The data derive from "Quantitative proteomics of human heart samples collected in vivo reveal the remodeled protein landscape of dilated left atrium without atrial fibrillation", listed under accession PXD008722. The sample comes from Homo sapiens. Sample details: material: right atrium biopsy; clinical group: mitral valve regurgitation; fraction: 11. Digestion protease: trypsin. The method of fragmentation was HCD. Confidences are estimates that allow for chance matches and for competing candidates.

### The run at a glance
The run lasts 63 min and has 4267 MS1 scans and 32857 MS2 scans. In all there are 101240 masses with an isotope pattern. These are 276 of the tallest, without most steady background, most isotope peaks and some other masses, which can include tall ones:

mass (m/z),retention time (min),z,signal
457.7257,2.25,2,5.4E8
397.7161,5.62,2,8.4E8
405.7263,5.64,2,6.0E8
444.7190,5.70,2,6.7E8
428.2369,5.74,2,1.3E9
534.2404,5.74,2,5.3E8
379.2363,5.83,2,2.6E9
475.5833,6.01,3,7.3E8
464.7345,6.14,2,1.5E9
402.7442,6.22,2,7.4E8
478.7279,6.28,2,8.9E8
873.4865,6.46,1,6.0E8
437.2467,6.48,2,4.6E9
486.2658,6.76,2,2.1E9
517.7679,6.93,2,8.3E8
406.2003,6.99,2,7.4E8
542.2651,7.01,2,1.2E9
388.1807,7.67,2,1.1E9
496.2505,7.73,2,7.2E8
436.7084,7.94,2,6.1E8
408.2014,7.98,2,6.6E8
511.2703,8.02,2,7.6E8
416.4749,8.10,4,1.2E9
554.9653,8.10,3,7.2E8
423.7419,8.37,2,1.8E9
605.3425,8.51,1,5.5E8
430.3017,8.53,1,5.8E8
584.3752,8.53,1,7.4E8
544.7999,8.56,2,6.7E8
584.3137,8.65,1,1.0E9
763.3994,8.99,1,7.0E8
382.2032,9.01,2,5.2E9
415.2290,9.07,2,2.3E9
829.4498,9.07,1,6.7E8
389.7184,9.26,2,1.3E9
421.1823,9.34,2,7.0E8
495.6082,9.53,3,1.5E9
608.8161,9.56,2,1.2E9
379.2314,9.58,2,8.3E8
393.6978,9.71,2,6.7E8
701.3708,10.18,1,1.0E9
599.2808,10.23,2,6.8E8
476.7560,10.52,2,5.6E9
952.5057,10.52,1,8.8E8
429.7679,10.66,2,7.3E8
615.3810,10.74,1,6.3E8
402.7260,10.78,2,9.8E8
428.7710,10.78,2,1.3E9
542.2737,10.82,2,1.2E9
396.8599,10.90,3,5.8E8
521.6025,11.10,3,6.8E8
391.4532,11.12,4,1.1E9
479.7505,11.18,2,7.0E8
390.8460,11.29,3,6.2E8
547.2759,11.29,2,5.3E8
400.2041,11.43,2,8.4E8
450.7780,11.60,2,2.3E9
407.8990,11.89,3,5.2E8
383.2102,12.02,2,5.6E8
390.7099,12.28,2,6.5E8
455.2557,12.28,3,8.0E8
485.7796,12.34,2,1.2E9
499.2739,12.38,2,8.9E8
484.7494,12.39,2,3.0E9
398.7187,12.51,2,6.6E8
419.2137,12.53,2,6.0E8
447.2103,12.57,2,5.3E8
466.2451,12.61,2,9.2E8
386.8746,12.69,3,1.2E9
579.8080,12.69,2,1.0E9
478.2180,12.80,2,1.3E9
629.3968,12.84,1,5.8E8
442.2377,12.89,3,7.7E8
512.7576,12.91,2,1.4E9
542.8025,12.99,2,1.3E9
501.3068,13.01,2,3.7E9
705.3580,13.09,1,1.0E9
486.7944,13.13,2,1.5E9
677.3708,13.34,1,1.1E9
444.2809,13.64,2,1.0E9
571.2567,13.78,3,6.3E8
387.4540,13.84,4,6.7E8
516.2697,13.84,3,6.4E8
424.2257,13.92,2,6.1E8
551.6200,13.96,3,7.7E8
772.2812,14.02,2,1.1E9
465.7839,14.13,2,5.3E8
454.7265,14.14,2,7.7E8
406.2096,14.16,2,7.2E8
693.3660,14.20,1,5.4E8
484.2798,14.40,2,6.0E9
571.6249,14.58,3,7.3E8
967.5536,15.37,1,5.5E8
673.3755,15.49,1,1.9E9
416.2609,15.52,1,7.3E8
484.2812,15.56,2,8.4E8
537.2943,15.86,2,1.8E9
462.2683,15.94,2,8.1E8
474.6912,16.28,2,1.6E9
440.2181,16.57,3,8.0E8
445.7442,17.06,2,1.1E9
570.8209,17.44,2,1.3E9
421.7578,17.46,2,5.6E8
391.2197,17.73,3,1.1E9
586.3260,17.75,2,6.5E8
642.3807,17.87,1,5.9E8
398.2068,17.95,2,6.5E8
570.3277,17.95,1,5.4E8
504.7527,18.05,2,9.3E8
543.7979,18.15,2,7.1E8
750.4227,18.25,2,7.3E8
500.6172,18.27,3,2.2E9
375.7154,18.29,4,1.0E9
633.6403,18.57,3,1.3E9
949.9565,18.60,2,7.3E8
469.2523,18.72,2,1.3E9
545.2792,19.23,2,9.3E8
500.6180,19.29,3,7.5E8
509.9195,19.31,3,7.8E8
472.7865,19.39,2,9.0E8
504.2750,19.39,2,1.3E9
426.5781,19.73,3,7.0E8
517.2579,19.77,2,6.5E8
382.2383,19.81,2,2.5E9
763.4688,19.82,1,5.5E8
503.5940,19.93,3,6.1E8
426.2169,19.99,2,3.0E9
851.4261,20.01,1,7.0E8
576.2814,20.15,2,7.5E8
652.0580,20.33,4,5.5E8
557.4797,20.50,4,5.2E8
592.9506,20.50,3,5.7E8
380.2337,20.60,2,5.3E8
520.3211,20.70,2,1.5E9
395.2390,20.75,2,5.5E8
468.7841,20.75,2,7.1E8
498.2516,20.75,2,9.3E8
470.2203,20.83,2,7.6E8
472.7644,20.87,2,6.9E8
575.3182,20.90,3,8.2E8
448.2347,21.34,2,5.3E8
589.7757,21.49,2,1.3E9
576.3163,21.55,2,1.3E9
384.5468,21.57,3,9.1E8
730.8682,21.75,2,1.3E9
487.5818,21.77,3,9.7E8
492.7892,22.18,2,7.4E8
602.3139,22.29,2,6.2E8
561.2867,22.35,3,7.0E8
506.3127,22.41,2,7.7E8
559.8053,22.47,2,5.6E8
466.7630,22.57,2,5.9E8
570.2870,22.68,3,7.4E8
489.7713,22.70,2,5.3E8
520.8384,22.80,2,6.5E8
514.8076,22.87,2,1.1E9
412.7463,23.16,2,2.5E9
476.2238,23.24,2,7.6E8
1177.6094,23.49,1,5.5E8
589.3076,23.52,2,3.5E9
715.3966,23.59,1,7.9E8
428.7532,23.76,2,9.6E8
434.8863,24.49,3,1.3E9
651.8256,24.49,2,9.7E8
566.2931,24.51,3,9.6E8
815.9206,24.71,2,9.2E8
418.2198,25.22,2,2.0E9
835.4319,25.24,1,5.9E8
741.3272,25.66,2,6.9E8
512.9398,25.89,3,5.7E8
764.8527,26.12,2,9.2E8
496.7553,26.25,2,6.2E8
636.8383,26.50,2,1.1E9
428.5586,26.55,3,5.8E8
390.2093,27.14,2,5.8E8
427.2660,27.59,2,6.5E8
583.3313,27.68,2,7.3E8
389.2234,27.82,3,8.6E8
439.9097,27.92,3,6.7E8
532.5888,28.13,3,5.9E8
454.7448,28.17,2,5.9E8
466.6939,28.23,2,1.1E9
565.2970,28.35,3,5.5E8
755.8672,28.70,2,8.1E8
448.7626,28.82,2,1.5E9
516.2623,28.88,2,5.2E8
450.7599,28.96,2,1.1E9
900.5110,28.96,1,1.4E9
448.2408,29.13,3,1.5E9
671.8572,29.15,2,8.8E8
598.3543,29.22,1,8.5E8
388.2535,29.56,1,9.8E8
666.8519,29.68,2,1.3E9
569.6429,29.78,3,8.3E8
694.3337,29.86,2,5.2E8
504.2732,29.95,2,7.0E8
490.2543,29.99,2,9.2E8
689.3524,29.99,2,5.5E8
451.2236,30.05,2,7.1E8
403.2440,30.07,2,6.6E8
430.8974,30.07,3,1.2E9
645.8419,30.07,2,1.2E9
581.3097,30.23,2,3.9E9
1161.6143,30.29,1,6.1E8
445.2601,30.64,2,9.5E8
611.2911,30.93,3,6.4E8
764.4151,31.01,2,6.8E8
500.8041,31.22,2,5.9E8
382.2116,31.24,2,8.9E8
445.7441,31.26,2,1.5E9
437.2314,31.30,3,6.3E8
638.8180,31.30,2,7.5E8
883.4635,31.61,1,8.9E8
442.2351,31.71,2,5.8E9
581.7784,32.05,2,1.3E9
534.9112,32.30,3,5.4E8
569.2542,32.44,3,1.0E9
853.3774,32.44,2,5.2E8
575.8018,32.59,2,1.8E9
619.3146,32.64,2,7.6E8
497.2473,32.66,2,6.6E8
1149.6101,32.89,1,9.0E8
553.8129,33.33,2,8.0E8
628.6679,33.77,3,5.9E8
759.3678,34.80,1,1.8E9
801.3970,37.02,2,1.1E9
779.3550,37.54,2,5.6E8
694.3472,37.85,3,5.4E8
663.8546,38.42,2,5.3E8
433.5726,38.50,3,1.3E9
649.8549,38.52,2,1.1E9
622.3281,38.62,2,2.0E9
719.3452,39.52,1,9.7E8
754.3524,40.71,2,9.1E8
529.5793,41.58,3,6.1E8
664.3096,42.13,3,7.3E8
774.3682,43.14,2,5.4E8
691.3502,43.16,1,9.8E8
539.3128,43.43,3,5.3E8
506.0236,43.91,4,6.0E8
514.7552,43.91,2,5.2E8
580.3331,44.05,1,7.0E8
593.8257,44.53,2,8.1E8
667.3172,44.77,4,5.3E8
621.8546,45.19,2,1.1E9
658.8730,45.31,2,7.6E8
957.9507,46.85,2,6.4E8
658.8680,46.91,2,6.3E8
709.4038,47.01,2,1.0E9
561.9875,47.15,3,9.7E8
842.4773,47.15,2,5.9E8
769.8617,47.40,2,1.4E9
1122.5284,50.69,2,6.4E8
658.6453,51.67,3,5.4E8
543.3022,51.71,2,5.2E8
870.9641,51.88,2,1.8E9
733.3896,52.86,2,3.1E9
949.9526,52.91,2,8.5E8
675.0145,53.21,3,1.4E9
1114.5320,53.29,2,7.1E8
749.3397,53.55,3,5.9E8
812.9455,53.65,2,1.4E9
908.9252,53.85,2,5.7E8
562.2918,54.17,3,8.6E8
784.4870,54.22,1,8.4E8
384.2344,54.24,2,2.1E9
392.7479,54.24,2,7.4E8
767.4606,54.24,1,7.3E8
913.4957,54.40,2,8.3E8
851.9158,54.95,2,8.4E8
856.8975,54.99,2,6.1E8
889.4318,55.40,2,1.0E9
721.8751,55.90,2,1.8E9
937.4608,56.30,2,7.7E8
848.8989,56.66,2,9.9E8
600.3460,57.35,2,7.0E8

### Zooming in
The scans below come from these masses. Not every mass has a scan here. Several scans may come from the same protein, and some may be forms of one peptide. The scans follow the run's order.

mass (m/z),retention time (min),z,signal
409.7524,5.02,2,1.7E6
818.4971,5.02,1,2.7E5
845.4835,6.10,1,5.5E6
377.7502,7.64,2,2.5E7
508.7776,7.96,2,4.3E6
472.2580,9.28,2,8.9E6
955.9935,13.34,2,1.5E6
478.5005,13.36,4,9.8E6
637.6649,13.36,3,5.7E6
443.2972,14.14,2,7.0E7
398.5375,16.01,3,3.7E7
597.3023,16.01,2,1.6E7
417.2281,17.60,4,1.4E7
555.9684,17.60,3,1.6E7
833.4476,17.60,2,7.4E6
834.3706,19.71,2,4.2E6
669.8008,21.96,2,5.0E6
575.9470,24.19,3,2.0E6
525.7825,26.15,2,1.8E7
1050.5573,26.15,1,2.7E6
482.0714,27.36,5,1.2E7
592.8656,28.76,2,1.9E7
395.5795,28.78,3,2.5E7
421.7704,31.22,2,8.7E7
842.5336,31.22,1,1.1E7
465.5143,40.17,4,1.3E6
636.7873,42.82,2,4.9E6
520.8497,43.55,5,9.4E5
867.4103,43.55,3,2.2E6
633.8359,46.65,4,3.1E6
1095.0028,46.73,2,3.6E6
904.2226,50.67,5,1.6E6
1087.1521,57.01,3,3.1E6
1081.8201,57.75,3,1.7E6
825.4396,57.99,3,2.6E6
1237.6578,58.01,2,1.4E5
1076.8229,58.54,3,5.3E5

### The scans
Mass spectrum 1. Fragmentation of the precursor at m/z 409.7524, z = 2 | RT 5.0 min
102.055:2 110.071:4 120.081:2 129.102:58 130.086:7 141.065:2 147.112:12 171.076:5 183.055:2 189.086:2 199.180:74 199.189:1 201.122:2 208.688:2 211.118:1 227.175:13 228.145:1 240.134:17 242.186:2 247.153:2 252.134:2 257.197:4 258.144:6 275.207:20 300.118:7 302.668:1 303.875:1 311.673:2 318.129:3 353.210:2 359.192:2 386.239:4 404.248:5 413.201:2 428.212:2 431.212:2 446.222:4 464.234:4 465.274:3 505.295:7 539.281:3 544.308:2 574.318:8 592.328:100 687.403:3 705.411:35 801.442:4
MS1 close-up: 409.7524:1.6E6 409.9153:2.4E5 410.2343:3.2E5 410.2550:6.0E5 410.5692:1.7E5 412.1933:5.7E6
Assigned peaks: 102.055: immonium E | 129.102: y1-H2O | 130.086: y1-NH3 | 147.112: y1 | 171.076: int. ST-H2O | 189.086: int. ST | 199.180: a2 | 201.122: int. IS | 227.175: b2 | 240.134: int. EK-H2O | 257.197: y2-H2O | 258.144: int. EK | 275.207: y2 | 300.118: int. STE-H2O | 318.129: int. STE | 353.210: y6(2+) | 359.192: int. TEK | 386.239: y3-H2O | 404.248: y3 | 431.212: int. ISTE | 446.222: int. STEK | 505.295: y4 | 574.318: y5-H2O | 592.328: y5 | 687.403: y6-H2O | 705.411: y6
Call: IISTEKK, probability 99%
Protein: Titin (TTN, Q8WZ42)

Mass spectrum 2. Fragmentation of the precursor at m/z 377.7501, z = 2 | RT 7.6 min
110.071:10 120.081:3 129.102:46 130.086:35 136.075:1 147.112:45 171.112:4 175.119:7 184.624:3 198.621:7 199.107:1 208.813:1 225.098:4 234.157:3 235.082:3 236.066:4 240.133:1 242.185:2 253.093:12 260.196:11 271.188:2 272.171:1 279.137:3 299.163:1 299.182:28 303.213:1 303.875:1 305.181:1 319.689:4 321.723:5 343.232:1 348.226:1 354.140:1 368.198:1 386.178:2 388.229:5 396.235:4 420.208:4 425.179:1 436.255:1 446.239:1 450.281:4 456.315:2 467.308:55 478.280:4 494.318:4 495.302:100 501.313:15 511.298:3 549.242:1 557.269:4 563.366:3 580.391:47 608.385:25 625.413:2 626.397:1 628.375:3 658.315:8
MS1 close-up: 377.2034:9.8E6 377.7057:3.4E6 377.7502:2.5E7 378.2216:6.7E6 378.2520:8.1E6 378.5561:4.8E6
Assigned peaks: 129.102: y1-H2O | 130.086: y1-NH3 | 147.112: y1 | 198.621: b4(2+) | 240.133: int. AAP | 242.185: y2-H2O | 260.196: y2 | 271.188: a3 | 299.182: b3 | 396.235: b4 | 456.315: y4 | 467.308: a5 | 478.280: b5-NH3 | 495.302: b5 | 580.391: a6 | 608.385: b6
Call: RAAPVIK, probability 80%
Protein: Titin (TTN, Q8WZ42), if the peptide is right

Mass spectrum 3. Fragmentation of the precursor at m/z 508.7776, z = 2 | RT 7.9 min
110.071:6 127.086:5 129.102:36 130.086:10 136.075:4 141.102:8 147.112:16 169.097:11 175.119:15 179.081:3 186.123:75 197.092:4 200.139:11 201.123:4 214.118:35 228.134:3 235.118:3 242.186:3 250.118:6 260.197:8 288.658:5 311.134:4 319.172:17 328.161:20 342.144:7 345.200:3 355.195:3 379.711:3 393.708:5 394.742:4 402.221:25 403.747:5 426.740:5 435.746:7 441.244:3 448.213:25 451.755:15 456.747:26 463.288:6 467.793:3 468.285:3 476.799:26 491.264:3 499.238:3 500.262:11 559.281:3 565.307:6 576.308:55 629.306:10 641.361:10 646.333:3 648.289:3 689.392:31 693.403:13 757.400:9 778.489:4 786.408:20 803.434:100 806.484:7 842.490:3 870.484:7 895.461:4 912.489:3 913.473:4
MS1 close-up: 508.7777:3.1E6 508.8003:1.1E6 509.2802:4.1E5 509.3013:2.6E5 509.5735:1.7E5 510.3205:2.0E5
Assigned peaks: 175.119: y1 | 186.123: a2 | 197.092: b2-NH3 | 200.139: int. NI-CO | 214.118: b2 | 228.134: int. NI | 242.186: int. IK | 288.658: y5(2+) | 311.134: b3-NH3 | 319.172: y3 | 328.161: b3 | 345.200: y6(2+) | 393.708: y7-NH3(2+) | 402.221: y7(2+) | 441.244: b4 | 448.213: y4 | 451.755: y8(2+) | 500.262: p-NH3(2+) | 559.281: y5-NH3 | 576.308: y5 | 689.392: y6 | 786.408: y7-NH3 | 803.434: y7
Call: NVNIKEGSR, probability 99%
Protein: Titin (TTN, Q8WZ42)

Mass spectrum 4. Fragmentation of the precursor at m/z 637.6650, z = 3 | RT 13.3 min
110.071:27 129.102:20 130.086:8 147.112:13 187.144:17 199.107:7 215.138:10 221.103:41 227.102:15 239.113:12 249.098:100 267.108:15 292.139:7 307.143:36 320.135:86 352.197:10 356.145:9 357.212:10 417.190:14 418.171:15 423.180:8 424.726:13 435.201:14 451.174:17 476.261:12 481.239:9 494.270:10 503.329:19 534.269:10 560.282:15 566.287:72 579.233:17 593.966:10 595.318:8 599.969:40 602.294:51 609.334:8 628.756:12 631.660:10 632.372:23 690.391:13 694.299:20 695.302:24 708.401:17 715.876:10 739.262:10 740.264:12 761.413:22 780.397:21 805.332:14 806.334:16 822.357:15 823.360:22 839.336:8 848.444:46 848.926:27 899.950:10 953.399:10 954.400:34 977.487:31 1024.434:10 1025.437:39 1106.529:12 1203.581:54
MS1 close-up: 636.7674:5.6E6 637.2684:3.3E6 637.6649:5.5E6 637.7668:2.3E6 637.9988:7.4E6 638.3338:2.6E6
Assigned peaks: 110.071: immonium H | 129.102: y1-H2O | 130.086: y1-NH3 | 147.112: y1 | 187.144: a2 | 215.138: b2 | 352.197: b3 | 356.145: int. PEE | 357.212: int. EKV | 424.726: y7(2+) | 481.239: b4 | 494.270: int. HEKV | 503.329: y4 | 566.287: y14(3+) | 599.969: y15(3+) | 602.294: y10(2+) | 609.334: b5 | 631.660: p-H2O(3+) | 632.372: y5 | 690.391: b6-H2O | 708.401: b6 | 715.876: y12(2+) | 761.413: y6 | 780.397: y13(2+) | 848.444: y7 | 848.926: y14(2+) | 977.487: y8 | 1106.529: y9 | 1203.581: y10
Call: ITHEKVPEESEELRSK, probability 99%
Protein: Titin (TTN, Q8WZ42)

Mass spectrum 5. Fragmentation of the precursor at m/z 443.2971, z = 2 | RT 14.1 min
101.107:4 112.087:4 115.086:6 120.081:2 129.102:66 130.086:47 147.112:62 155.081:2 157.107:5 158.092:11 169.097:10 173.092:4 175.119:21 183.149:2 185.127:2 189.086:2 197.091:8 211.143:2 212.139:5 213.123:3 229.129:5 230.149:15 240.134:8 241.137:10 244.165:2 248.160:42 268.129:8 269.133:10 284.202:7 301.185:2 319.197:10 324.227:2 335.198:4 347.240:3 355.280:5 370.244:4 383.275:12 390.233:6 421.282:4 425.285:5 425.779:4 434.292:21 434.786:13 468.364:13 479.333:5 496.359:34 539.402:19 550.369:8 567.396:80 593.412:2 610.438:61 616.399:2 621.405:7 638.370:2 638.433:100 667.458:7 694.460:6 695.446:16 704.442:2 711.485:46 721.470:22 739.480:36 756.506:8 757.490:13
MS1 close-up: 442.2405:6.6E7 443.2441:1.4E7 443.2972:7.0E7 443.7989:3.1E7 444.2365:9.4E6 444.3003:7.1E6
Assigned peaks: 101.107: immonium K | 112.087: immonium R-NH3 | 129.102: y1-H2O | 130.086: y1-NH3 | 147.112: y1 | 155.081: int. AT-H2O | 173.092: int. AT | 185.127: int. IA | 230.149: y2-H2O | 248.160: y2 | 284.202: b5(2+) | 301.185: y3-H2O | 319.197: y3 | 355.280: a3 | 370.244: b7(2+) | 383.275: b3 | 390.233: y4 | 434.292: p-H2O(2+) | 434.786: p-NH3(2+) | 468.364: a4 | 479.333: b4-NH3 | 496.359: b4 | 539.402: a5 | 550.369: b5-NH3 | 567.396: b5 | 610.438: a6 | 616.399: y6 | 621.405: b6-NH3 | 638.433: b6 | 711.485: a7 | 721.470: b7-H2O | 739.480: b7
Call: RLIIAATK, probability 99%
Protein: Titin (TTN, Q8WZ42)

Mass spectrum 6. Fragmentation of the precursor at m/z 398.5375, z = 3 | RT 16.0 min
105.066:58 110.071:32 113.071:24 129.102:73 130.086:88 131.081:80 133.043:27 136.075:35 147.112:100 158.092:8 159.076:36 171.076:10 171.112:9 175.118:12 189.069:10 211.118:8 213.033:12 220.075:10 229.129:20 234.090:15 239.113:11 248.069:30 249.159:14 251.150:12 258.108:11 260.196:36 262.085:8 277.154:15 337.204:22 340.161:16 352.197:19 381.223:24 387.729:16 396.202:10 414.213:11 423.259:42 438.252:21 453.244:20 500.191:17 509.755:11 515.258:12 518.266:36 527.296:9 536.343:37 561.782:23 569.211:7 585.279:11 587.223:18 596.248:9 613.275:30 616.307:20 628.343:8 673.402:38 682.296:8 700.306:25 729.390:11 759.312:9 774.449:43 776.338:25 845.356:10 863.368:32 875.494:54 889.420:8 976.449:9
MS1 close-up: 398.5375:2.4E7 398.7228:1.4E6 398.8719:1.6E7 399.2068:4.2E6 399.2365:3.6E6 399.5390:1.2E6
Assigned peaks: 110.071: immonium H | 129.102: y1-H2O | 130.086: y1-NH3 | 131.081: a2 | 133.043: immonium C(cam) | 136.075: immonium Y | 147.112: y1 | 159.076: b2 | 211.118: int. TH-CO | 220.075: int. SC[Carbamidomethyl]-CO | 234.090: int. C[Carbamidomethyl]T-CO | 239.113: int. TH | 248.069: int. SC[Carbamidomethyl] | 249.159: int. LY-CO | 251.150: int. HL | 260.196: y2 | 262.085: int. C[Carbamidomethyl]T | 277.154: int. LY | 337.204: y5(2+) | 340.161: int. TTH | 352.197: int. THL | 387.729: y6(2+) | 414.213: int. HLY | 423.259: y3 | 438.252: y7(2+) | 453.244: int. TTHL | 500.191: int. C[Carbamidomethyl]TTH | 509.755: y8-NH3(2+) | 515.258: int. THLY | 518.266: y8(2+) | 527.296: int. HLYI | 536.343: y4 | 561.782: y9(2+) | 673.402: y5 | 774.449: y6 | 875.494: y7
Call: ASC[Carbamidomethyl]TTHLYIK, probability 99%
Protein: Titin (TTN, Q8WZ42)

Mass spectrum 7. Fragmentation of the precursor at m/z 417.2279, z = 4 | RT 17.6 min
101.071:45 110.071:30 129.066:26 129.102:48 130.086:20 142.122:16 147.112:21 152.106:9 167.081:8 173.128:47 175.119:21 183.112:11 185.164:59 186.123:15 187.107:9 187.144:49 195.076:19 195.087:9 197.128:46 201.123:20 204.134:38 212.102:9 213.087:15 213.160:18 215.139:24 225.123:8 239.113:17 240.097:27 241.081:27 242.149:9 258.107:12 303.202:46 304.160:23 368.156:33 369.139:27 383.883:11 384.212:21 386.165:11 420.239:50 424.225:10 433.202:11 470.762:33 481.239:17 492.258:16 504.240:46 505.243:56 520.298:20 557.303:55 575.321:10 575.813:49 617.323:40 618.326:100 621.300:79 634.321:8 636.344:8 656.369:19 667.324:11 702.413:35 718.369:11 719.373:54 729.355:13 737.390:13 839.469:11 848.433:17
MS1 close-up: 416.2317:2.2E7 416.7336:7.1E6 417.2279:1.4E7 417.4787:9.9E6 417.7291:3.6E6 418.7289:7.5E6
Assigned peaks: 101.071: a1 | 110.071: immonium H | 129.102: y1-H2O | 130.086: y1-NH3 | 147.112: y1 | 152.106: y3(2+) | 186.123: y2-H2O | 187.107: y2-NH3 | 204.134: y2 | 240.097: b2-H2O | 241.081: b2-NH3 | 258.107: b2 | 303.202: y3 | 368.156: b3-H2O | 369.139: b3-NH3 | 386.165: b3 | 420.239: y8(2+) | 470.762: y9(2+) | 481.239: b4-H2O | 520.298: y10(2+) | 575.321: y11-H2O(2+) | 575.813: y11-NH3(2+) | 702.413: y7 | 839.469: y8
Call: QEQIQVTHGKVDVGK, probability 99%
Protein: Titin (TTN, Q8WZ42)

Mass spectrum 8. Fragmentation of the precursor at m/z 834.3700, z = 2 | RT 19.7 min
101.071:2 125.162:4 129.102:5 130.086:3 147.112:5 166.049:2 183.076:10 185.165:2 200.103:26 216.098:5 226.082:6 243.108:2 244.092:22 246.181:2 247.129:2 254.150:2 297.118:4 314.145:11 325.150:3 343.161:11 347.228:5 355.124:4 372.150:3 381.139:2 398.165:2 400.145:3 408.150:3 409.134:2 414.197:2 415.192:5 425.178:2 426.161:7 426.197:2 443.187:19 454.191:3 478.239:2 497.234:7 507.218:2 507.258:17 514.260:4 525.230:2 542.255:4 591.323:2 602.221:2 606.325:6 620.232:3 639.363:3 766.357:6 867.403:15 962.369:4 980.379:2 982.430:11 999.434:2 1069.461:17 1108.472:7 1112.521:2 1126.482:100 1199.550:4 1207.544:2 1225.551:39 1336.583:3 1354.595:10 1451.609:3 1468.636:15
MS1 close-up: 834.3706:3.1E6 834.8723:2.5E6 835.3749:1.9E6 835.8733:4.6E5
Assigned peaks: 101.071: immonium Q | 129.102: y1-H2O | 130.086: y1-NH3 | 147.112: y1 | 183.076: b2-NH3 | 200.103: b2 | 216.098: int. NE-CO | 226.082: int. NE-H2O | 243.108: int. QN | 244.092: int. NE | 246.181: y2 | 297.118: b3-NH3 | 314.145: b3 | 325.150: int. NEV-H2O | 343.161: int. NEV | 347.228: y3 | 372.150: int. QNE | 415.192: a4 | 425.178: b4-H2O | 426.161: b4-NH3 | 443.187: b4 | 507.258: y4 | 514.260: a5 | 525.230: b5-NH3 | 542.255: b5 | 606.325: y5 | 766.357: y6 | 867.403: y7 | 982.430: y8 | 1069.461: y9 | 1108.472: y10-H2O | 1126.482: y10 | 1207.544: y11-H2O | 1225.551: y11 | 1336.583: y12-H2O | 1354.595: y12 | 1451.609: y13-NH3 | 1468.636: y13
Call: AQNEVGSDTC[Carbamidomethyl]VC[Carbamidomethyl]TVK, probability 99%
Protein: Titin (TTN, Q8WZ42)

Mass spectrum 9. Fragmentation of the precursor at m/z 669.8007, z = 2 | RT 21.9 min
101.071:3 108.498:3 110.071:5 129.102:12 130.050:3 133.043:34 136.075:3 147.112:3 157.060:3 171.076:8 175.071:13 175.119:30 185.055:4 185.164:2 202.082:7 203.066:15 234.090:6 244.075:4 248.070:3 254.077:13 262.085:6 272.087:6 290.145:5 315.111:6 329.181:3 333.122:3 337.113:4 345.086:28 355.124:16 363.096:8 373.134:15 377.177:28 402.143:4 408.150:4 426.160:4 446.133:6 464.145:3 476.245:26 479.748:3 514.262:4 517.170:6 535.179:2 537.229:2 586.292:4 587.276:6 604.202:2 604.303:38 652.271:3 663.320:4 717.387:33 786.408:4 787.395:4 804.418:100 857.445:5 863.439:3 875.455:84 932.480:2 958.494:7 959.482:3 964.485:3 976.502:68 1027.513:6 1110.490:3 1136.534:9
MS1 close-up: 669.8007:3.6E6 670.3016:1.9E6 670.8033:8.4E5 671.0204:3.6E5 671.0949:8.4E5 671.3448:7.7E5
Assigned peaks: 101.071: immonium Q | 133.043: immonium C(cam) | 175.071: a2 | 175.119: y1 | 185.055: b2-H2O | 203.066: b2 | 234.090: int. C[Carbamidomethyl]T-CO | 244.075: int. C[Carbamidomethyl]T-H2O | 248.070: int. SC[Carbamidomethyl] | 262.085: int. C[Carbamidomethyl]T | 290.145: y2 | 315.111: int. C[Carbamidomethyl]TA-H2O | 329.181: int. SLQ | 333.122: int. C[Carbamidomethyl]TA | 345.086: b3-H2O | 363.096: b3 | 377.177: y3 | 446.133: b4-H2O | 464.145: b4 | 476.245: y4 | 479.748: y9-H2O(2+) | 517.170: b5-H2O | 535.179: b5 | 586.292: y5-H2O | 587.276: y5-NH3 | 604.202: b6-H2O | 604.303: y5 | 717.387: y6 | 786.408: y7-H2O | 787.395: y7-NH3 | 804.418: y7 | 857.445: y8-H2O | 875.455: y8 | 958.494: y9-H2O | 959.482: y9-NH3 | 976.502: y9 | 1136.534: y10
Call: DSC[Carbamidomethyl]TASLQVSDR, probability 99%
Protein: Titin (TTN, Q8WZ42)

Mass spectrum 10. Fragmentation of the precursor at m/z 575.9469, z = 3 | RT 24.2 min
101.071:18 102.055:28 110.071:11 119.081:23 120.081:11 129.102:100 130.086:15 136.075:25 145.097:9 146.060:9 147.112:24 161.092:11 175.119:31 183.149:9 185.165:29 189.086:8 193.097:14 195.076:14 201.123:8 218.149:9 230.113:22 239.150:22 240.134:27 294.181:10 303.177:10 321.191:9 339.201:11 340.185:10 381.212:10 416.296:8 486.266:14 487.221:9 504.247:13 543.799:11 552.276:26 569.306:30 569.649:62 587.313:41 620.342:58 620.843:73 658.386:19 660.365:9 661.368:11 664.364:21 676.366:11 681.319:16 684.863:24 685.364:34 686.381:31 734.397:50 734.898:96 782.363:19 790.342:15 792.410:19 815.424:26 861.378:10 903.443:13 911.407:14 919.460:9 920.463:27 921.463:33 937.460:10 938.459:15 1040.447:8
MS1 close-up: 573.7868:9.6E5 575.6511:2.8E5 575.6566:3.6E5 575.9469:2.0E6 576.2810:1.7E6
Assigned peaks: 102.055: immonium E | 120.081: immonium F | 129.102: y1-H2O | 130.086: y1-NH3 | 147.112: y1 | 294.181: y2 | 381.212: y3 | 486.266: b4 | 552.276: y5 | 569.306: b5-H2O | 587.313: b5 | 658.386: a6 | 681.319: y6 | 686.381: b6 | 782.363: y7 | 815.424: b7 | 911.407: y8 | 1040.447: y9
Call: RLSETVEETEGNSFK, probability 99%
Protein: Titin (TTN, Q8WZ42)

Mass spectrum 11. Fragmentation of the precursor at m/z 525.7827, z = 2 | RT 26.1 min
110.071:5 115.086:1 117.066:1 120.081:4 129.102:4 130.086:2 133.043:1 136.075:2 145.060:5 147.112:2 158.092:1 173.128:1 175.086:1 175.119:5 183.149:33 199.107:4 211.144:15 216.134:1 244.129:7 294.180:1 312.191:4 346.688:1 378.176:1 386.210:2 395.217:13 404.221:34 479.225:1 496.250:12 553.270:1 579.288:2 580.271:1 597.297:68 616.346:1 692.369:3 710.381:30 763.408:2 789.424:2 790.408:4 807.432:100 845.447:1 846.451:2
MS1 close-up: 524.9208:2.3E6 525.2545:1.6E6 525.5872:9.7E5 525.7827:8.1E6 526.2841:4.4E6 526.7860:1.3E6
Assigned peaks: 117.066: a2 | 136.075: immonium Y | 145.060: b2 | 158.092: y1-NH3 | 175.119: y1 | 183.149: int. PL-CO | 211.144: int. PL | 216.134: a3 | 244.129: b3 | 294.180: int. PLT-H2O | 312.191: int. PLT | 346.688: y6-H2O(2+) | 378.176: y3-NH3 | 395.217: y7-H2O(2+) | 404.221: y7(2+) | 479.225: y4-NH3 | 496.250: y4 | 579.288: y5-H2O | 580.271: y5-NH3 | 597.297: y5 | 692.369: y6-H2O | 710.381: y6 | 789.424: y7-H2O | 790.408: y7-NH3 | 807.432: y7
Call: SGVPLTTGYR, probability 99%
Protein: Titin (TTN, Q8WZ42)

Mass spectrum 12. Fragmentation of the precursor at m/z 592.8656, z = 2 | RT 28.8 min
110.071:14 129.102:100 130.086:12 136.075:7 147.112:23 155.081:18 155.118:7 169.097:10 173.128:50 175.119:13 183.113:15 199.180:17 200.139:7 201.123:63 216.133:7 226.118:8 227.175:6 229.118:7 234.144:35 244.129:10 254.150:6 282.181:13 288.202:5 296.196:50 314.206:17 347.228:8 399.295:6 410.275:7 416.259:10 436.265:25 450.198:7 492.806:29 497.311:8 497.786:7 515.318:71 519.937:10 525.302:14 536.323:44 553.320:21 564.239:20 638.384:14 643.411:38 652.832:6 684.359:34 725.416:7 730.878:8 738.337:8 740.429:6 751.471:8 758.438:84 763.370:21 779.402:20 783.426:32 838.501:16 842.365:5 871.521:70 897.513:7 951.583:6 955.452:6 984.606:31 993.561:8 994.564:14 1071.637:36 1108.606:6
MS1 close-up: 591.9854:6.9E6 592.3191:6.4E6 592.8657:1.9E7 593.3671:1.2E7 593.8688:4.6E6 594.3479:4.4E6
Assigned peaks: 129.102: y1-H2O | 130.086: y1-NH3 | 147.112: y1 | 169.097: int. PA | 173.128: a2 | 183.113: b2-H2O | 199.180: int. LI-CO | 201.123: b2 | 216.133: y2-H2O | 227.175: int. LI | 229.118: int. ID | 234.144: y2 | 244.129: int. DK | 282.181: int. PAI | 296.196: b3-H2O | 314.206: b3 | 347.228: y3 | 410.275: int. KPAI | 436.265: y8(2+) | 492.806: y9(2+) | 497.311: y5-H2O | 515.318: y5 | 536.323: y10(2+) | 643.411: y6 | 740.429: y7-H2O | 758.438: y7 | 838.501: b8 | 871.521: y8 | 951.583: b9 | 984.606: y9 | 1071.637: y10
Call: ISLIDKPAISK, probability 99%
Protein: a variant or close relative of Titin (TTN, Q8WZ42)

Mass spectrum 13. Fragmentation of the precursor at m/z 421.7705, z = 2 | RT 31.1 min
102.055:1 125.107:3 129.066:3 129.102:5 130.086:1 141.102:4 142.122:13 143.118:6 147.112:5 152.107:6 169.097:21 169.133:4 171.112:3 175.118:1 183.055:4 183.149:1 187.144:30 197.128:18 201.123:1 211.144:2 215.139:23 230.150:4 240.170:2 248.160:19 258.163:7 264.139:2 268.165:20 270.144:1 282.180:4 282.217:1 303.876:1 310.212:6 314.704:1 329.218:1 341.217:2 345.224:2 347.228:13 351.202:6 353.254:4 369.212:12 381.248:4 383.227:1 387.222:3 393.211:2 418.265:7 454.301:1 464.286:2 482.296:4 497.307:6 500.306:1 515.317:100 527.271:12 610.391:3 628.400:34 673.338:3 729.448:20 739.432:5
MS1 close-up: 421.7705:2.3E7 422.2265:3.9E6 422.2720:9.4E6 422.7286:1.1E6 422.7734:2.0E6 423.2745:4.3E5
Assigned peaks: 129.102: y1-H2O | 130.086: y1-NH3 | 141.102: int. PA-CO | 143.118: int. AV-CO | 147.112: y1 | 169.097: int. PA | 171.112: int. AV | 183.149: int. IP-CO | 187.144: a2 | 197.128: b2-H2O | 201.123: y4-NH3(2+) | 211.144: int. IP | 215.139: b2 | 230.150: y2-H2O | 248.160: y2 | 258.163: y5(2+) | 268.165: int. PAV | 282.180: int. IPA | 310.212: b3-H2O | 314.704: y6(2+) | 329.218: y3-H2O | 347.228: y3 | 369.212: int. PAVT | 381.248: int. IPAV | 383.227: int. TIPA | 418.265: y4 | 497.307: y5-H2O | 515.317: y5 | 610.391: y6-H2O | 628.400: y6 | 729.448: y7
Call: LTIPAVTK, probability 99%
Protein: Titin (TTN, Q8WZ42)

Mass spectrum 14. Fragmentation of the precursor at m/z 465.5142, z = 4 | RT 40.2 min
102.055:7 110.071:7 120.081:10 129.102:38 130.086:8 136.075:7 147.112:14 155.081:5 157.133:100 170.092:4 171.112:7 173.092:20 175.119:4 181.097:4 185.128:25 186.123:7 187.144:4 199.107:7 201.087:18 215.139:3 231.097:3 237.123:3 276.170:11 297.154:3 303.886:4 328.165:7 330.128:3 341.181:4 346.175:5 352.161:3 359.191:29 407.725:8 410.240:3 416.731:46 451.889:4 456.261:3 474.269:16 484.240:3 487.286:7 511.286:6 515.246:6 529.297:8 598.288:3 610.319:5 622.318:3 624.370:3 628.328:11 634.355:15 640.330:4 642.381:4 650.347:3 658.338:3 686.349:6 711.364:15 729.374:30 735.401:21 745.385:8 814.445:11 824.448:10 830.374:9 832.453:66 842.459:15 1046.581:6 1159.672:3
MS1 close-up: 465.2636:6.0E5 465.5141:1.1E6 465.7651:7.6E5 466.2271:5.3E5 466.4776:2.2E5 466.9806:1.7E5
Assigned peaks: 102.055: immonium E | 120.081: immonium F | 129.102: y1-H2O | 130.086: y1-NH3 | 147.112: y1 | 157.133: a2 | 171.112: int. PT-CO | 173.092: int. AE-CO | 181.097: int. PT-H2O | 185.128: b2 | 186.123: int. GK | 187.144: int. IT-CO | 199.107: int. PT | 201.087: int. AE | 215.139: int. IT | 276.170: int. FK | 328.165: int. PTF-H2O | 330.128: int. AEE | 341.181: y3-H2O | 346.175: int. PTF | 359.191: y3 | 407.725: y7-H2O(2+) | 416.731: y7(2+) | 474.269: int. PTFK | 487.286: y4 | 634.355: y5 | 686.349: int. PTFKPD | 735.401: y6 | 814.445: y7-H2O | 832.453: y7 | 1046.581: y9 | 1159.672: y10
Call: ALAEEGKITIPTFKPDK isolated at M+1, probability 99%
Protein: Titin (TTN, Q8WZ42)

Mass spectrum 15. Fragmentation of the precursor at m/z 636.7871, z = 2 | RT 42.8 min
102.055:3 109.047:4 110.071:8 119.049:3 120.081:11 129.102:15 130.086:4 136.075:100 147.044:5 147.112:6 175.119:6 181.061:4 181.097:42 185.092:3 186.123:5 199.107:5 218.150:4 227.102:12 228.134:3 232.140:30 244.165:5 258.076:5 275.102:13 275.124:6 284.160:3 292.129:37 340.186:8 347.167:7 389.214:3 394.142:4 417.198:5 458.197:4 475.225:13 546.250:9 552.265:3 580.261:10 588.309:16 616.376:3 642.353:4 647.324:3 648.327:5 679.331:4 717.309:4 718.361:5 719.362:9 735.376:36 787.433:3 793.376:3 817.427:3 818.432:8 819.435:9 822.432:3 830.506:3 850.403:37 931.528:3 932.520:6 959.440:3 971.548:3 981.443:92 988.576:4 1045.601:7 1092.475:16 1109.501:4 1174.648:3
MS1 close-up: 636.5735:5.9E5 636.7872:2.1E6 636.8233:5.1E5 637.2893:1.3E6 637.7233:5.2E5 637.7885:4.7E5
Assigned peaks: 120.081: immonium F | 136.075: immonium Y | 175.119: y1 | 232.140: y2 | 275.102: b2-NH3 | 292.129: b2 | 347.167: y3 | 389.214: int. FLQ | 394.142: int. MDF | 458.197: y4-NH3 | 475.225: y4 | 546.250: y9-H2O(2+) | 588.309: y5 | 735.376: y6 | 850.403: y7 | 981.443: y8 | 1092.475: y9-NH3 | 1109.501: y9
Call: YQMDFLQDGR, probability 99%
Protein: Titin (TTN, Q8WZ42)

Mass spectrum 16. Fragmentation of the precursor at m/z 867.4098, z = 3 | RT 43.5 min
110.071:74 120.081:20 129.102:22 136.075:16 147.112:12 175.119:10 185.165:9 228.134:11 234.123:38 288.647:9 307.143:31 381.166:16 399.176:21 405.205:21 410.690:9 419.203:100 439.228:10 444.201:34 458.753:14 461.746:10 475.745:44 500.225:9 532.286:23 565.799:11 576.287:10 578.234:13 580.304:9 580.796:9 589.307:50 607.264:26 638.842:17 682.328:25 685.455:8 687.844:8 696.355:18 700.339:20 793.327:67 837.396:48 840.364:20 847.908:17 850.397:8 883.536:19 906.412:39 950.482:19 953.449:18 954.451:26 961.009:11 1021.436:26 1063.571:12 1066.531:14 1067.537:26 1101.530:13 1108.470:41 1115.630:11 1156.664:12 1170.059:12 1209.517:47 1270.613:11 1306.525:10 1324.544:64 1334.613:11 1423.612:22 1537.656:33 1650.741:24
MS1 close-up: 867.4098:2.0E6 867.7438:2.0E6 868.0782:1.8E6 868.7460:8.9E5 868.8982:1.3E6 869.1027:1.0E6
Assigned peaks: 110.071: immonium H | 120.081: immonium F | 129.102: y1-H2O | 136.075: immonium Y | 147.112: y1 | 228.134: int. LN | 234.123: a2 | 307.143: y2 | 381.166: b3-H2O | 399.176: b3 | 410.690: b7-NH3(2+) | 419.203: b7(2+) | 439.228: int. HTSI | 444.201: y3 | 475.745: b8(2+) | 500.225: b4 | 532.286: b9(2+) | 580.304: b10-H2O(2+) | 580.796: b10-NH3(2+) | 589.307: b10(2+) | 607.264: y4 | 638.842: b11(2+) | 682.328: b6-H2O | 687.844: b12-NH3(2+) | 696.355: b12(2+) | 700.339: b6 | 793.327: y6 | 837.396: b7 | 847.908: b15(2+) | 906.412: y7 | 950.482: b8 | 1021.436: y8 | 1063.571: b9 | 1101.530: y19(2+) | 1108.470: y9 | 1170.059: y20(2+) | 1209.517: y10 | 1306.525: y11-H2O | 1324.544: y11 | 1423.612: y12 | 1537.656: y13 | 1650.741: y14
Call: NFHTSIHILNVDTSDIGEYHC[Carbamidomethyl]K, probability 99%
Protein: Titin (TTN, Q8WZ42)

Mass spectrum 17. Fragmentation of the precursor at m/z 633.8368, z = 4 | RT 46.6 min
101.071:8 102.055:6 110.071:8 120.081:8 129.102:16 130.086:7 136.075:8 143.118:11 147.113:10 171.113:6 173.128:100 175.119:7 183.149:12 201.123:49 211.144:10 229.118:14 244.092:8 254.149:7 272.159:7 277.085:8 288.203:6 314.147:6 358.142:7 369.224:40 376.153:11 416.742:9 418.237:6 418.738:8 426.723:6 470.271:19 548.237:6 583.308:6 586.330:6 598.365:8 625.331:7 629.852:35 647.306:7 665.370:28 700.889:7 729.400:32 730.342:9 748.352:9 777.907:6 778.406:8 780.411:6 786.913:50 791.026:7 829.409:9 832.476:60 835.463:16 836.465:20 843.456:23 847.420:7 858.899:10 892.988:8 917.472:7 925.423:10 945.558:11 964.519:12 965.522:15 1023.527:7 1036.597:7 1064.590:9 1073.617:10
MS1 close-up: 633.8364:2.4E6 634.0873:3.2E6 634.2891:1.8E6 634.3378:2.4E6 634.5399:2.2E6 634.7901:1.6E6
Assigned peaks: 101.071: immonium Q | 102.055: immonium E | 110.071: immonium H | 173.128: a2 | 175.119: y1 | 183.149: int. LP-CO | 201.123: b2 | 211.144: int. LP | 229.118: int. VE | 244.092: int. DGA | 254.149: b3-H2O | 272.159: b3 | 277.085: int. EM[Oxidation] | 314.147: int. GQQ | 358.142: int. VEM[Oxidation]-H2O | 369.224: y3 | 376.153: int. VEM[Oxidation] | 416.742: y7(2+) | 470.271: y4 | 583.308: b6-H2O | 598.365: y5 | 629.852: y11(2+) | 665.370: y12(2+) | 700.889: y13(2+) | 729.400: y14(2+) | 730.342: b7-H2O | 748.352: b7 | 777.907: y15-H2O(2+) | 778.406: y15-NH3(2+) | 786.913: y15(2+) | 829.409: b8-H2O | 832.476: y7 | 843.456: y16(2+) | 847.420: b8 | 892.988: y17(2+) | 945.558: y8 | 1073.617: y9
Call: SIATVEM[Oxidation]VIDGAAGQQLPHKTPPR, probability 99%
Protein: Titin (TTN, Q8WZ42)

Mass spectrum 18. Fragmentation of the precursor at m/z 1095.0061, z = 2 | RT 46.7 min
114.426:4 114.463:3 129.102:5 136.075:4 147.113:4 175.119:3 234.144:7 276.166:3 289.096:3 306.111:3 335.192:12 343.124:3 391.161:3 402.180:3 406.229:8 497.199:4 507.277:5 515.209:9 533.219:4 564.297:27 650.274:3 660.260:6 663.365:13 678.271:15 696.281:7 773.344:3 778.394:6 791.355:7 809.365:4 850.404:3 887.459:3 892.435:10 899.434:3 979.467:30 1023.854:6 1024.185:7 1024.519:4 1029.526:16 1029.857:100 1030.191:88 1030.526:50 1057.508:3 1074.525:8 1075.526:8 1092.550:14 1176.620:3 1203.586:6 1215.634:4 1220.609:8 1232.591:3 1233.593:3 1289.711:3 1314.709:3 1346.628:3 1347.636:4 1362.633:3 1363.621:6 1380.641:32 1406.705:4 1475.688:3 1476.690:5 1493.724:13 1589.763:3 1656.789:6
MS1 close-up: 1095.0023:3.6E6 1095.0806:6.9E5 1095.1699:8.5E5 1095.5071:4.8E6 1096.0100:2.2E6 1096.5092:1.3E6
Assigned peaks: 129.102: y1-H2O | 136.075: immonium Y | 147.113: y1 | 234.144: y2 | 289.096: int. C[Carbamidomethyl]Q | 335.192: y3 | 402.180: int. IC[Carbamidomethyl]Q | 406.229: y4 | 507.277: y5 | 515.209: b6-H2O | 533.219: b6 | 564.297: y6 | 663.365: y7 | 678.271: b7-H2O | 696.281: b7 | 778.394: y8 | 791.355: b8-H2O | 809.365: b8 | 892.435: y9 | 979.467: y10 | 1075.526: y11-NH3 | 1092.550: y11 | 1203.586: y12-NH3 | 1220.609: y12 | 1362.633: y13-H2O | 1363.621: y13-NH3 | 1380.641: y13 | 1476.690: y14-NH3 | 1493.724: y14 | 1656.789: y15
Call: ATDSGTYIC[Carbamidomethyl]QLSNDVGTATSK, probability 99%
Protein: Titin (TTN, Q8WZ42)

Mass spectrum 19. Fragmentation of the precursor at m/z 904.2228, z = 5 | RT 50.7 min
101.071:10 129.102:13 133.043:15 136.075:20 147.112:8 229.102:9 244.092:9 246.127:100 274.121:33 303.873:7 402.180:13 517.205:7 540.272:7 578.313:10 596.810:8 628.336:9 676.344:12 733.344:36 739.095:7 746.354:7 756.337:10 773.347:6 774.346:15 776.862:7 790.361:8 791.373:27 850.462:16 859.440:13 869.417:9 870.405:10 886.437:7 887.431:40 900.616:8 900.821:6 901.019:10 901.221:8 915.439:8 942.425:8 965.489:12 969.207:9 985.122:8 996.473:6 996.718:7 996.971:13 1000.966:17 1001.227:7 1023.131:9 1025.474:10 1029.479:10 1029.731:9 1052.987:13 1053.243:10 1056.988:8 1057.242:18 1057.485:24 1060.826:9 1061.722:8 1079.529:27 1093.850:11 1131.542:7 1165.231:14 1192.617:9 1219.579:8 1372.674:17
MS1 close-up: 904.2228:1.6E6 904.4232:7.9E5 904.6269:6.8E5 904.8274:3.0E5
Assigned peaks: 101.071: immonium Q | 129.102: y1-H2O | 133.043: a1 | 136.075: immonium Y | 147.112: y1 | 244.092: int. QD | 246.127: a2 | 274.121: b2 | 402.180: b3 | 517.205: b4 | 540.272: y11(2+) | 578.313: y6 | 596.810: y12(2+) | 776.862: y15(2+) | 850.462: y9 | 900.616: p-NH3(5+) | 900.821: p-NH3(5+) 13C | 901.019: p-NH3(5+) 13C2 | 901.221: p-NH3(5+) 13C3 | 965.489: y10 | 1000.966: y19(2+) | 1023.131: y28(3+) | 1060.826: y29(3+) | 1079.529: y11 | 1093.850: y30(3+) | 1131.542: y31(3+) | 1165.231: y32(3+) | 1192.617: y12 | 1219.579: y33(3+)
Call: C[Carbamidomethyl]LQDQNTYTLVIDKVNTEDHQGEYVC[Carbamidomethyl]EALNDSGKTATSAK isolated at M+1, probability 85%
Protein: Titin (TTN, Q8WZ42)

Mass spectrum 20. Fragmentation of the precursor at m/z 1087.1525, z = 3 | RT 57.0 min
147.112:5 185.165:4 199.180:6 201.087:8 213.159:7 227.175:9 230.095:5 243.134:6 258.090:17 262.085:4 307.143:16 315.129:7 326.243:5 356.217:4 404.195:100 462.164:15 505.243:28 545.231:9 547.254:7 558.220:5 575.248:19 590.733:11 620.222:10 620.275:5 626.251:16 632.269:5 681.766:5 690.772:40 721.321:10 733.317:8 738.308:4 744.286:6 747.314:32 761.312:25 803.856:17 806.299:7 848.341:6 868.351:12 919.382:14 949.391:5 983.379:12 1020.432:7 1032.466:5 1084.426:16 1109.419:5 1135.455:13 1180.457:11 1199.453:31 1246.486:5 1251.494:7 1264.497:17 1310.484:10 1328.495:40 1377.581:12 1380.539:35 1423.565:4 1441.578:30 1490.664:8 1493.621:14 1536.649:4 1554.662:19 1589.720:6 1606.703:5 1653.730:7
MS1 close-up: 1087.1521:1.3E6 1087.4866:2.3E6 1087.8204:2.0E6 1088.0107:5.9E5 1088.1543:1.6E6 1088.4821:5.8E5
Assigned peaks: 147.112: y1 | 185.165: int. LV-CO | 199.180: int. LL-CO | 201.087: b2 | 213.159: int. LV | 227.175: int. LL | 230.095: int. PC[Carbamidomethyl]-CO | 243.134: int. EL | 258.090: int. PC[Carbamidomethyl] | 262.085: int. NM[Oxidation] | 307.143: y2 | 315.129: b3 | 326.243: int. LLV | 356.217: int. ELL | 404.195: y3 | 462.164: b4 | 505.243: y4 | 547.254: a5 | 558.220: b5-NH3 | 575.248: b5 | 620.275: y5 | 632.269: b6 | 721.321: y6 | 733.317: a7 | 744.286: b7-NH3 | 761.312: b7 | 848.341: b8 | 868.351: y7 | 919.382: y8-CH4SO | 949.391: b9 | 983.379: y8 | 1020.432: y9-CH4SO | 1084.426: y9 | 1109.419: b10 | 1135.455: y10-CH4SO | 1180.457: b11 | 1199.453: y10 | 1251.494: b12 | 1264.497: y11-CH4SO | 1310.484: y11-H2O | 1328.495: y11 | 1377.581: y12-CH4SO | 1380.539: b13 | 1423.565: y12-H2O | 1441.578: y12 | 1490.664: y13-CH4SO | 1493.621: b14 | 1536.649: y13-H2O | 1554.662: y13 | 1606.703: b15 | 1653.730: y14
Call: AENM[Oxidation]LGESTC[Carbamidomethyl]AAELLVLLEDTDM[Oxidation]TDTPC[Carbamidomethyl]K, probability 99%
Protein: Titin (TTN, Q8WZ42)

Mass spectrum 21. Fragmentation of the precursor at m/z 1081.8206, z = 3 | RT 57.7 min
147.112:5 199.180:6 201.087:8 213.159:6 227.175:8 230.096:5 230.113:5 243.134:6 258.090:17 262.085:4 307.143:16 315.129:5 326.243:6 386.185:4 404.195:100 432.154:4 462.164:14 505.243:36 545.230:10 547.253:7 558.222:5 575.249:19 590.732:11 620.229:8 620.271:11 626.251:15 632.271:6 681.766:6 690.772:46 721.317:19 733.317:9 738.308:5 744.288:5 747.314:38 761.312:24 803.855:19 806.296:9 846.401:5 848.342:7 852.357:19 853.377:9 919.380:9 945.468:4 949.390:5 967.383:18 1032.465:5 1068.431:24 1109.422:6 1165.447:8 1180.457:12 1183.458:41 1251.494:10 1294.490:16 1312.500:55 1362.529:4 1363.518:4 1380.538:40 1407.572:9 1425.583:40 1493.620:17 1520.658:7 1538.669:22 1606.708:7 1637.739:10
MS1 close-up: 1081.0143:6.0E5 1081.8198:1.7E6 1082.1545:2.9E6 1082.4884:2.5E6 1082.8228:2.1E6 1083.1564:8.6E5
Compared with scan 20, the neutral mass is about 16.00 Da lighter. Recurring here: scan 20's b14, b15, y1, y2, y3, y4, y5 and y6. Moved by the same mass: scan 20's y7 to 852.357, y8 to 967.383, y9 to 1068.431, y10 to 1183.458, y11 to 1312.500.
Assigned peaks: 147.112: y1 | 199.180: int. LL-CO | 201.087: b2 | 213.159: int. LV | 227.175: int. LL | 230.096: int. PC[Carbamidomethyl]-CO | 243.134: int. EL | 258.090: int. PC[Carbamidomethyl] | 262.085: int. NM[Oxidation] | 307.143: y2 | 315.129: b3 | 326.243: int. LLV | 386.185: y3-H2O | 404.195: y3 | 432.154: int. C[Carbamidomethyl]AAE | 462.164: b4 | 505.243: y4 | 547.253: a5 | 558.222: b5-NH3 | 575.249: b5 | 620.271: y5 | 632.271: b6 | 721.317: y6 | 733.317: a7 | 744.288: b7-NH3 | 761.312: b7 | 848.342: b8 | 852.357: y7 | 949.390: b9 | 967.383: y8 | 1068.431: y9 | 1109.422: b10 | 1165.447: y10-H2O | 1180.457: b11 | 1183.458: y10 | 1251.494: b12 | 1294.490: y11-H2O | 1312.500: y11 | 1362.529: b13-H2O | 1363.518: b13-NH3 | 1380.538: b13 | 1407.572: y12-H2O | 1425.583: y12 | 1493.620: b14 | 1520.658: y13-H2O | 1538.669: y13 | 1606.708: b15 | 1637.739: y14
Call: AENM[Oxidation]LGESTC[Carbamidomethyl]AAELLVLLEDTDMTDTPC[Carbamidomethyl]K, probability 99%
Protein: Titin (TTN, Q8WZ42)

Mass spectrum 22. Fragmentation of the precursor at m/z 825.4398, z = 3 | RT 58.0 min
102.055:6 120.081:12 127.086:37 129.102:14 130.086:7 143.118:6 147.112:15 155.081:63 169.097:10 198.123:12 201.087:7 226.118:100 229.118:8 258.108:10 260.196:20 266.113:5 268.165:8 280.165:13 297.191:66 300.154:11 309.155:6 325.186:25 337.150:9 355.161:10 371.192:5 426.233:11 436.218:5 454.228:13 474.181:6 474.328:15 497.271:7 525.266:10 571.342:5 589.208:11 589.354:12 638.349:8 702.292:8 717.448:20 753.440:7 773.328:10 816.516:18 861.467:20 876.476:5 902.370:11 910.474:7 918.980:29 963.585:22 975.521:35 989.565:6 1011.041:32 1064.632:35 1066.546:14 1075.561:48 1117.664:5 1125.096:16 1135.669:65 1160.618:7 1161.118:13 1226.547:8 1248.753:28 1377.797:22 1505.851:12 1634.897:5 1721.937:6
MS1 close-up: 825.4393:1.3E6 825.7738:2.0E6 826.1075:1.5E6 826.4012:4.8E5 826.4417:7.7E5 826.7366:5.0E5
Assigned peaks: 102.055: immonium E | 120.081: immonium F | 127.086: a2 | 129.102: y1-H2O | 130.086: y1-NH3 | 147.112: y1 | 155.081: b2 | 169.097: int. PA | 198.123: a3 | 201.087: int. EA | 226.118: b3 | 229.118: int. VE | 258.108: int. EQ | 260.196: y2 | 268.165: int. PAV | 297.191: a4 | 300.154: int. AVE | 325.186: b4 | 371.192: int. QEI | 426.233: a5 | 436.218: b5-H2O | 454.228: b5 | 474.181: int. SEQE | 474.328: y4 | 497.271: a6 | 525.266: b6 | 571.342: y5-H2O | 589.354: y5 | 638.349: b7 | 717.448: y6 | 816.516: y7 | 861.467: y15(2+) | 910.474: y16-NH3(2+) | 918.980: y16(2+) | 963.585: y8 | 975.521: y17(2+) | 1011.041: y18(2+) | 1064.632: y9 | 1075.561: y19(2+) | 1117.664: y10-H2O | 1125.096: y20(2+) | 1135.669: y10 | 1160.618: y21(2+) | 1161.118: y21(2+) 13C | 1226.547: b12 | 1248.753: y11 | 1377.797: y12 | 1505.851: y13 | 1634.897: y14 | 1721.937: y15
Call: GPAVEALDSEQEIATFVKDTILK, probability 99%
Protein: Titin (TTN, Q8WZ42)

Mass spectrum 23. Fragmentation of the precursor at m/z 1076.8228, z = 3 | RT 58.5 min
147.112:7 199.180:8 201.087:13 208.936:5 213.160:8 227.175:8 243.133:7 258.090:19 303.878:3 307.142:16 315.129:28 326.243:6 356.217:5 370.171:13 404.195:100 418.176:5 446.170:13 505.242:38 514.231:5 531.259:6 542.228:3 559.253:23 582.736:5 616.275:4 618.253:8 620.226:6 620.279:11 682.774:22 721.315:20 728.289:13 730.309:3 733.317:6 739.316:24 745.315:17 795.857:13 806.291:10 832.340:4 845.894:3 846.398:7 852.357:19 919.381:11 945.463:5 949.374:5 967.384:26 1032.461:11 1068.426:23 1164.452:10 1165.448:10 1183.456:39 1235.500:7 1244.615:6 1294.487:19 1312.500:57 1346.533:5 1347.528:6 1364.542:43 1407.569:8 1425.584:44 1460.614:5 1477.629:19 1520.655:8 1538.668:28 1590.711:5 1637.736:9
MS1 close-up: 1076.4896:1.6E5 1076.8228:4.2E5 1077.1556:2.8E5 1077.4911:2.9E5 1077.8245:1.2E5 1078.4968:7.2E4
Assigned peaks: 147.112: y1 | 199.180: int. LL-CO | 201.087: b2 | 213.160: int. LV | 227.175: int. LL | 243.133: int. EL | 258.090: int. PC[Carbamidomethyl] | 307.142: y2 | 315.129: b3 | 326.243: int. LLV | 356.217: int. ELL | 404.195: y3 | 418.176: a4 | 446.170: b4 | 505.242: y4 | 531.259: a5 | 542.228: b5-NH3 | 559.253: b5 | 616.275: b6 | 721.315: y6 | 728.289: b7-NH3 | 745.315: b7 | 852.357: y7 | 949.374: y8-H2O | 967.384: y8 | 1068.426: y9 | 1164.452: b11 | 1165.448: y10-H2O | 1183.456: y10 | 1235.500: b12 | 1294.487: y11-H2O | 1312.500: y11 | 1346.533: b13-H2O | 1347.528: b13-NH3 | 1364.542: b13 | 1407.569: y12-H2O | 1425.584: y12 | 1477.629: b14 | 1520.655: y13-H2O | 1538.668: y13 | 1590.711: b15 | 1637.736: y14
Call: AENMLGESTC[Carbamidomethyl]AAELLVLLEDTDMTDTPC[Carbamidomethyl]K isolated at M+1, probability 99%
Protein: Titin (TTN, Q8WZ42)

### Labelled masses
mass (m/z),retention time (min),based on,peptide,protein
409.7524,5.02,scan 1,IISTEKK,TTN
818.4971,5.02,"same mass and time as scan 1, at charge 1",IISTEKK,TTN
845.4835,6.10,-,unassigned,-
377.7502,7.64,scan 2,RAAPVIK (uncertain),"TTN, if the peptide is right"
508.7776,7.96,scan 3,NVNIKEGSR,TTN
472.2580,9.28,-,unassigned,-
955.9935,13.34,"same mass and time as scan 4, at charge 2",ITHEKVPEESEELRSK,TTN
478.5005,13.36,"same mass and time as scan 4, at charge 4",ITHEKVPEESEELRSK,TTN
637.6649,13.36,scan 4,ITHEKVPEESEELRSK,TTN
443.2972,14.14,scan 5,RLIIAATK,TTN
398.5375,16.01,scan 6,ASC[Carbamidomethyl]TTHLYIK,TTN
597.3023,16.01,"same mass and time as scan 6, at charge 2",ASC[Carbamidomethyl]TTHLYIK,TTN
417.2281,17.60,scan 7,QEQIQVTHGKVDVGK,TTN
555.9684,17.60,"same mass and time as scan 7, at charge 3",QEQIQVTHGKVDVGK,TTN
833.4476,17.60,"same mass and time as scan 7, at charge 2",QEQIQVTHGKVDVGK,TTN
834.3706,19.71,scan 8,AQNEVGSDTC[Carbamidomethyl]VC[Carbamidomethyl]TVK,TTN
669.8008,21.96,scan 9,DSC[Carbamidomethyl]TASLQVSDR,TTN
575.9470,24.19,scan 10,RLSETVEETEGNSFK,TTN
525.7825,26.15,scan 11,SGVPLTTGYR,TTN
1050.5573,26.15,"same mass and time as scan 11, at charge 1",SGVPLTTGYR,TTN
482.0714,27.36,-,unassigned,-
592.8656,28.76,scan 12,ISLIDKPAISK,a variant or close relative of TTN
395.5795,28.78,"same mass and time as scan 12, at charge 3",ISLIDKPAISK,a variant or close relative of TTN
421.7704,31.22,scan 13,LTIPAVTK,TTN
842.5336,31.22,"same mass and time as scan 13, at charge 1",LTIPAVTK,TTN
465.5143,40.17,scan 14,ALAEEGKITIPTFKPDK isolated at M+1,TTN
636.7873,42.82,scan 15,YQMDFLQDGR,TTN
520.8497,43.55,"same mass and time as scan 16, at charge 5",NFHTSIHILNVDTSDIGEYHC[Carbamidomethyl]K,TTN
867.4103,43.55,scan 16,NFHTSIHILNVDTSDIGEYHC[Carbamidomethyl]K,TTN
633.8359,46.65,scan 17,SIATVEM[Oxidation]VIDGAAGQQLPHKTPPR,TTN
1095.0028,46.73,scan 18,ATDSGTYIC[Carbamidomethyl]QLSNDVGTATSK,TTN
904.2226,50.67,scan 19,C[Carbamidomethyl]LQDQNTYTLVIDKVNTEDHQGEYVC[Carbamidomethyl]EALNDSGKTATSAK isolated at M+1,TTN
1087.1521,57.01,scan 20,AENM[Oxidation]LGESTC[Carbamidomethyl]AAELLVLLEDTDM[Oxidation]TDTPC[Carbamidomethyl]K,TTN
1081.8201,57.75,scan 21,AENM[Oxidation]LGESTC[Carbamidomethyl]AAELLVLLEDTDMTDTPC[Carbamidomethyl]K,TTN
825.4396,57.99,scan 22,GPAVEALDSEQEIATFVKDTILK,TTN
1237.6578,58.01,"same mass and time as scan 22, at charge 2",GPAVEALDSEQEIATFVKDTILK,TTN
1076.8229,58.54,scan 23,AENMLGESTC[Carbamidomethyl]AAELLVLLEDTDMTDTPC[Carbamidomethyl]K isolated at M+1,TTN

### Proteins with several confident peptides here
- Scans 1, 3, 4, 5, 6, 7, 8, 9, 10, 11, 12, 13, 14, 15, 16, 17, 18, 19, 20, 21, 22 and 23: 20 peptides of Titin (TTN, Q8WZ42) or of its close relatives. Scan 2 may belong here too.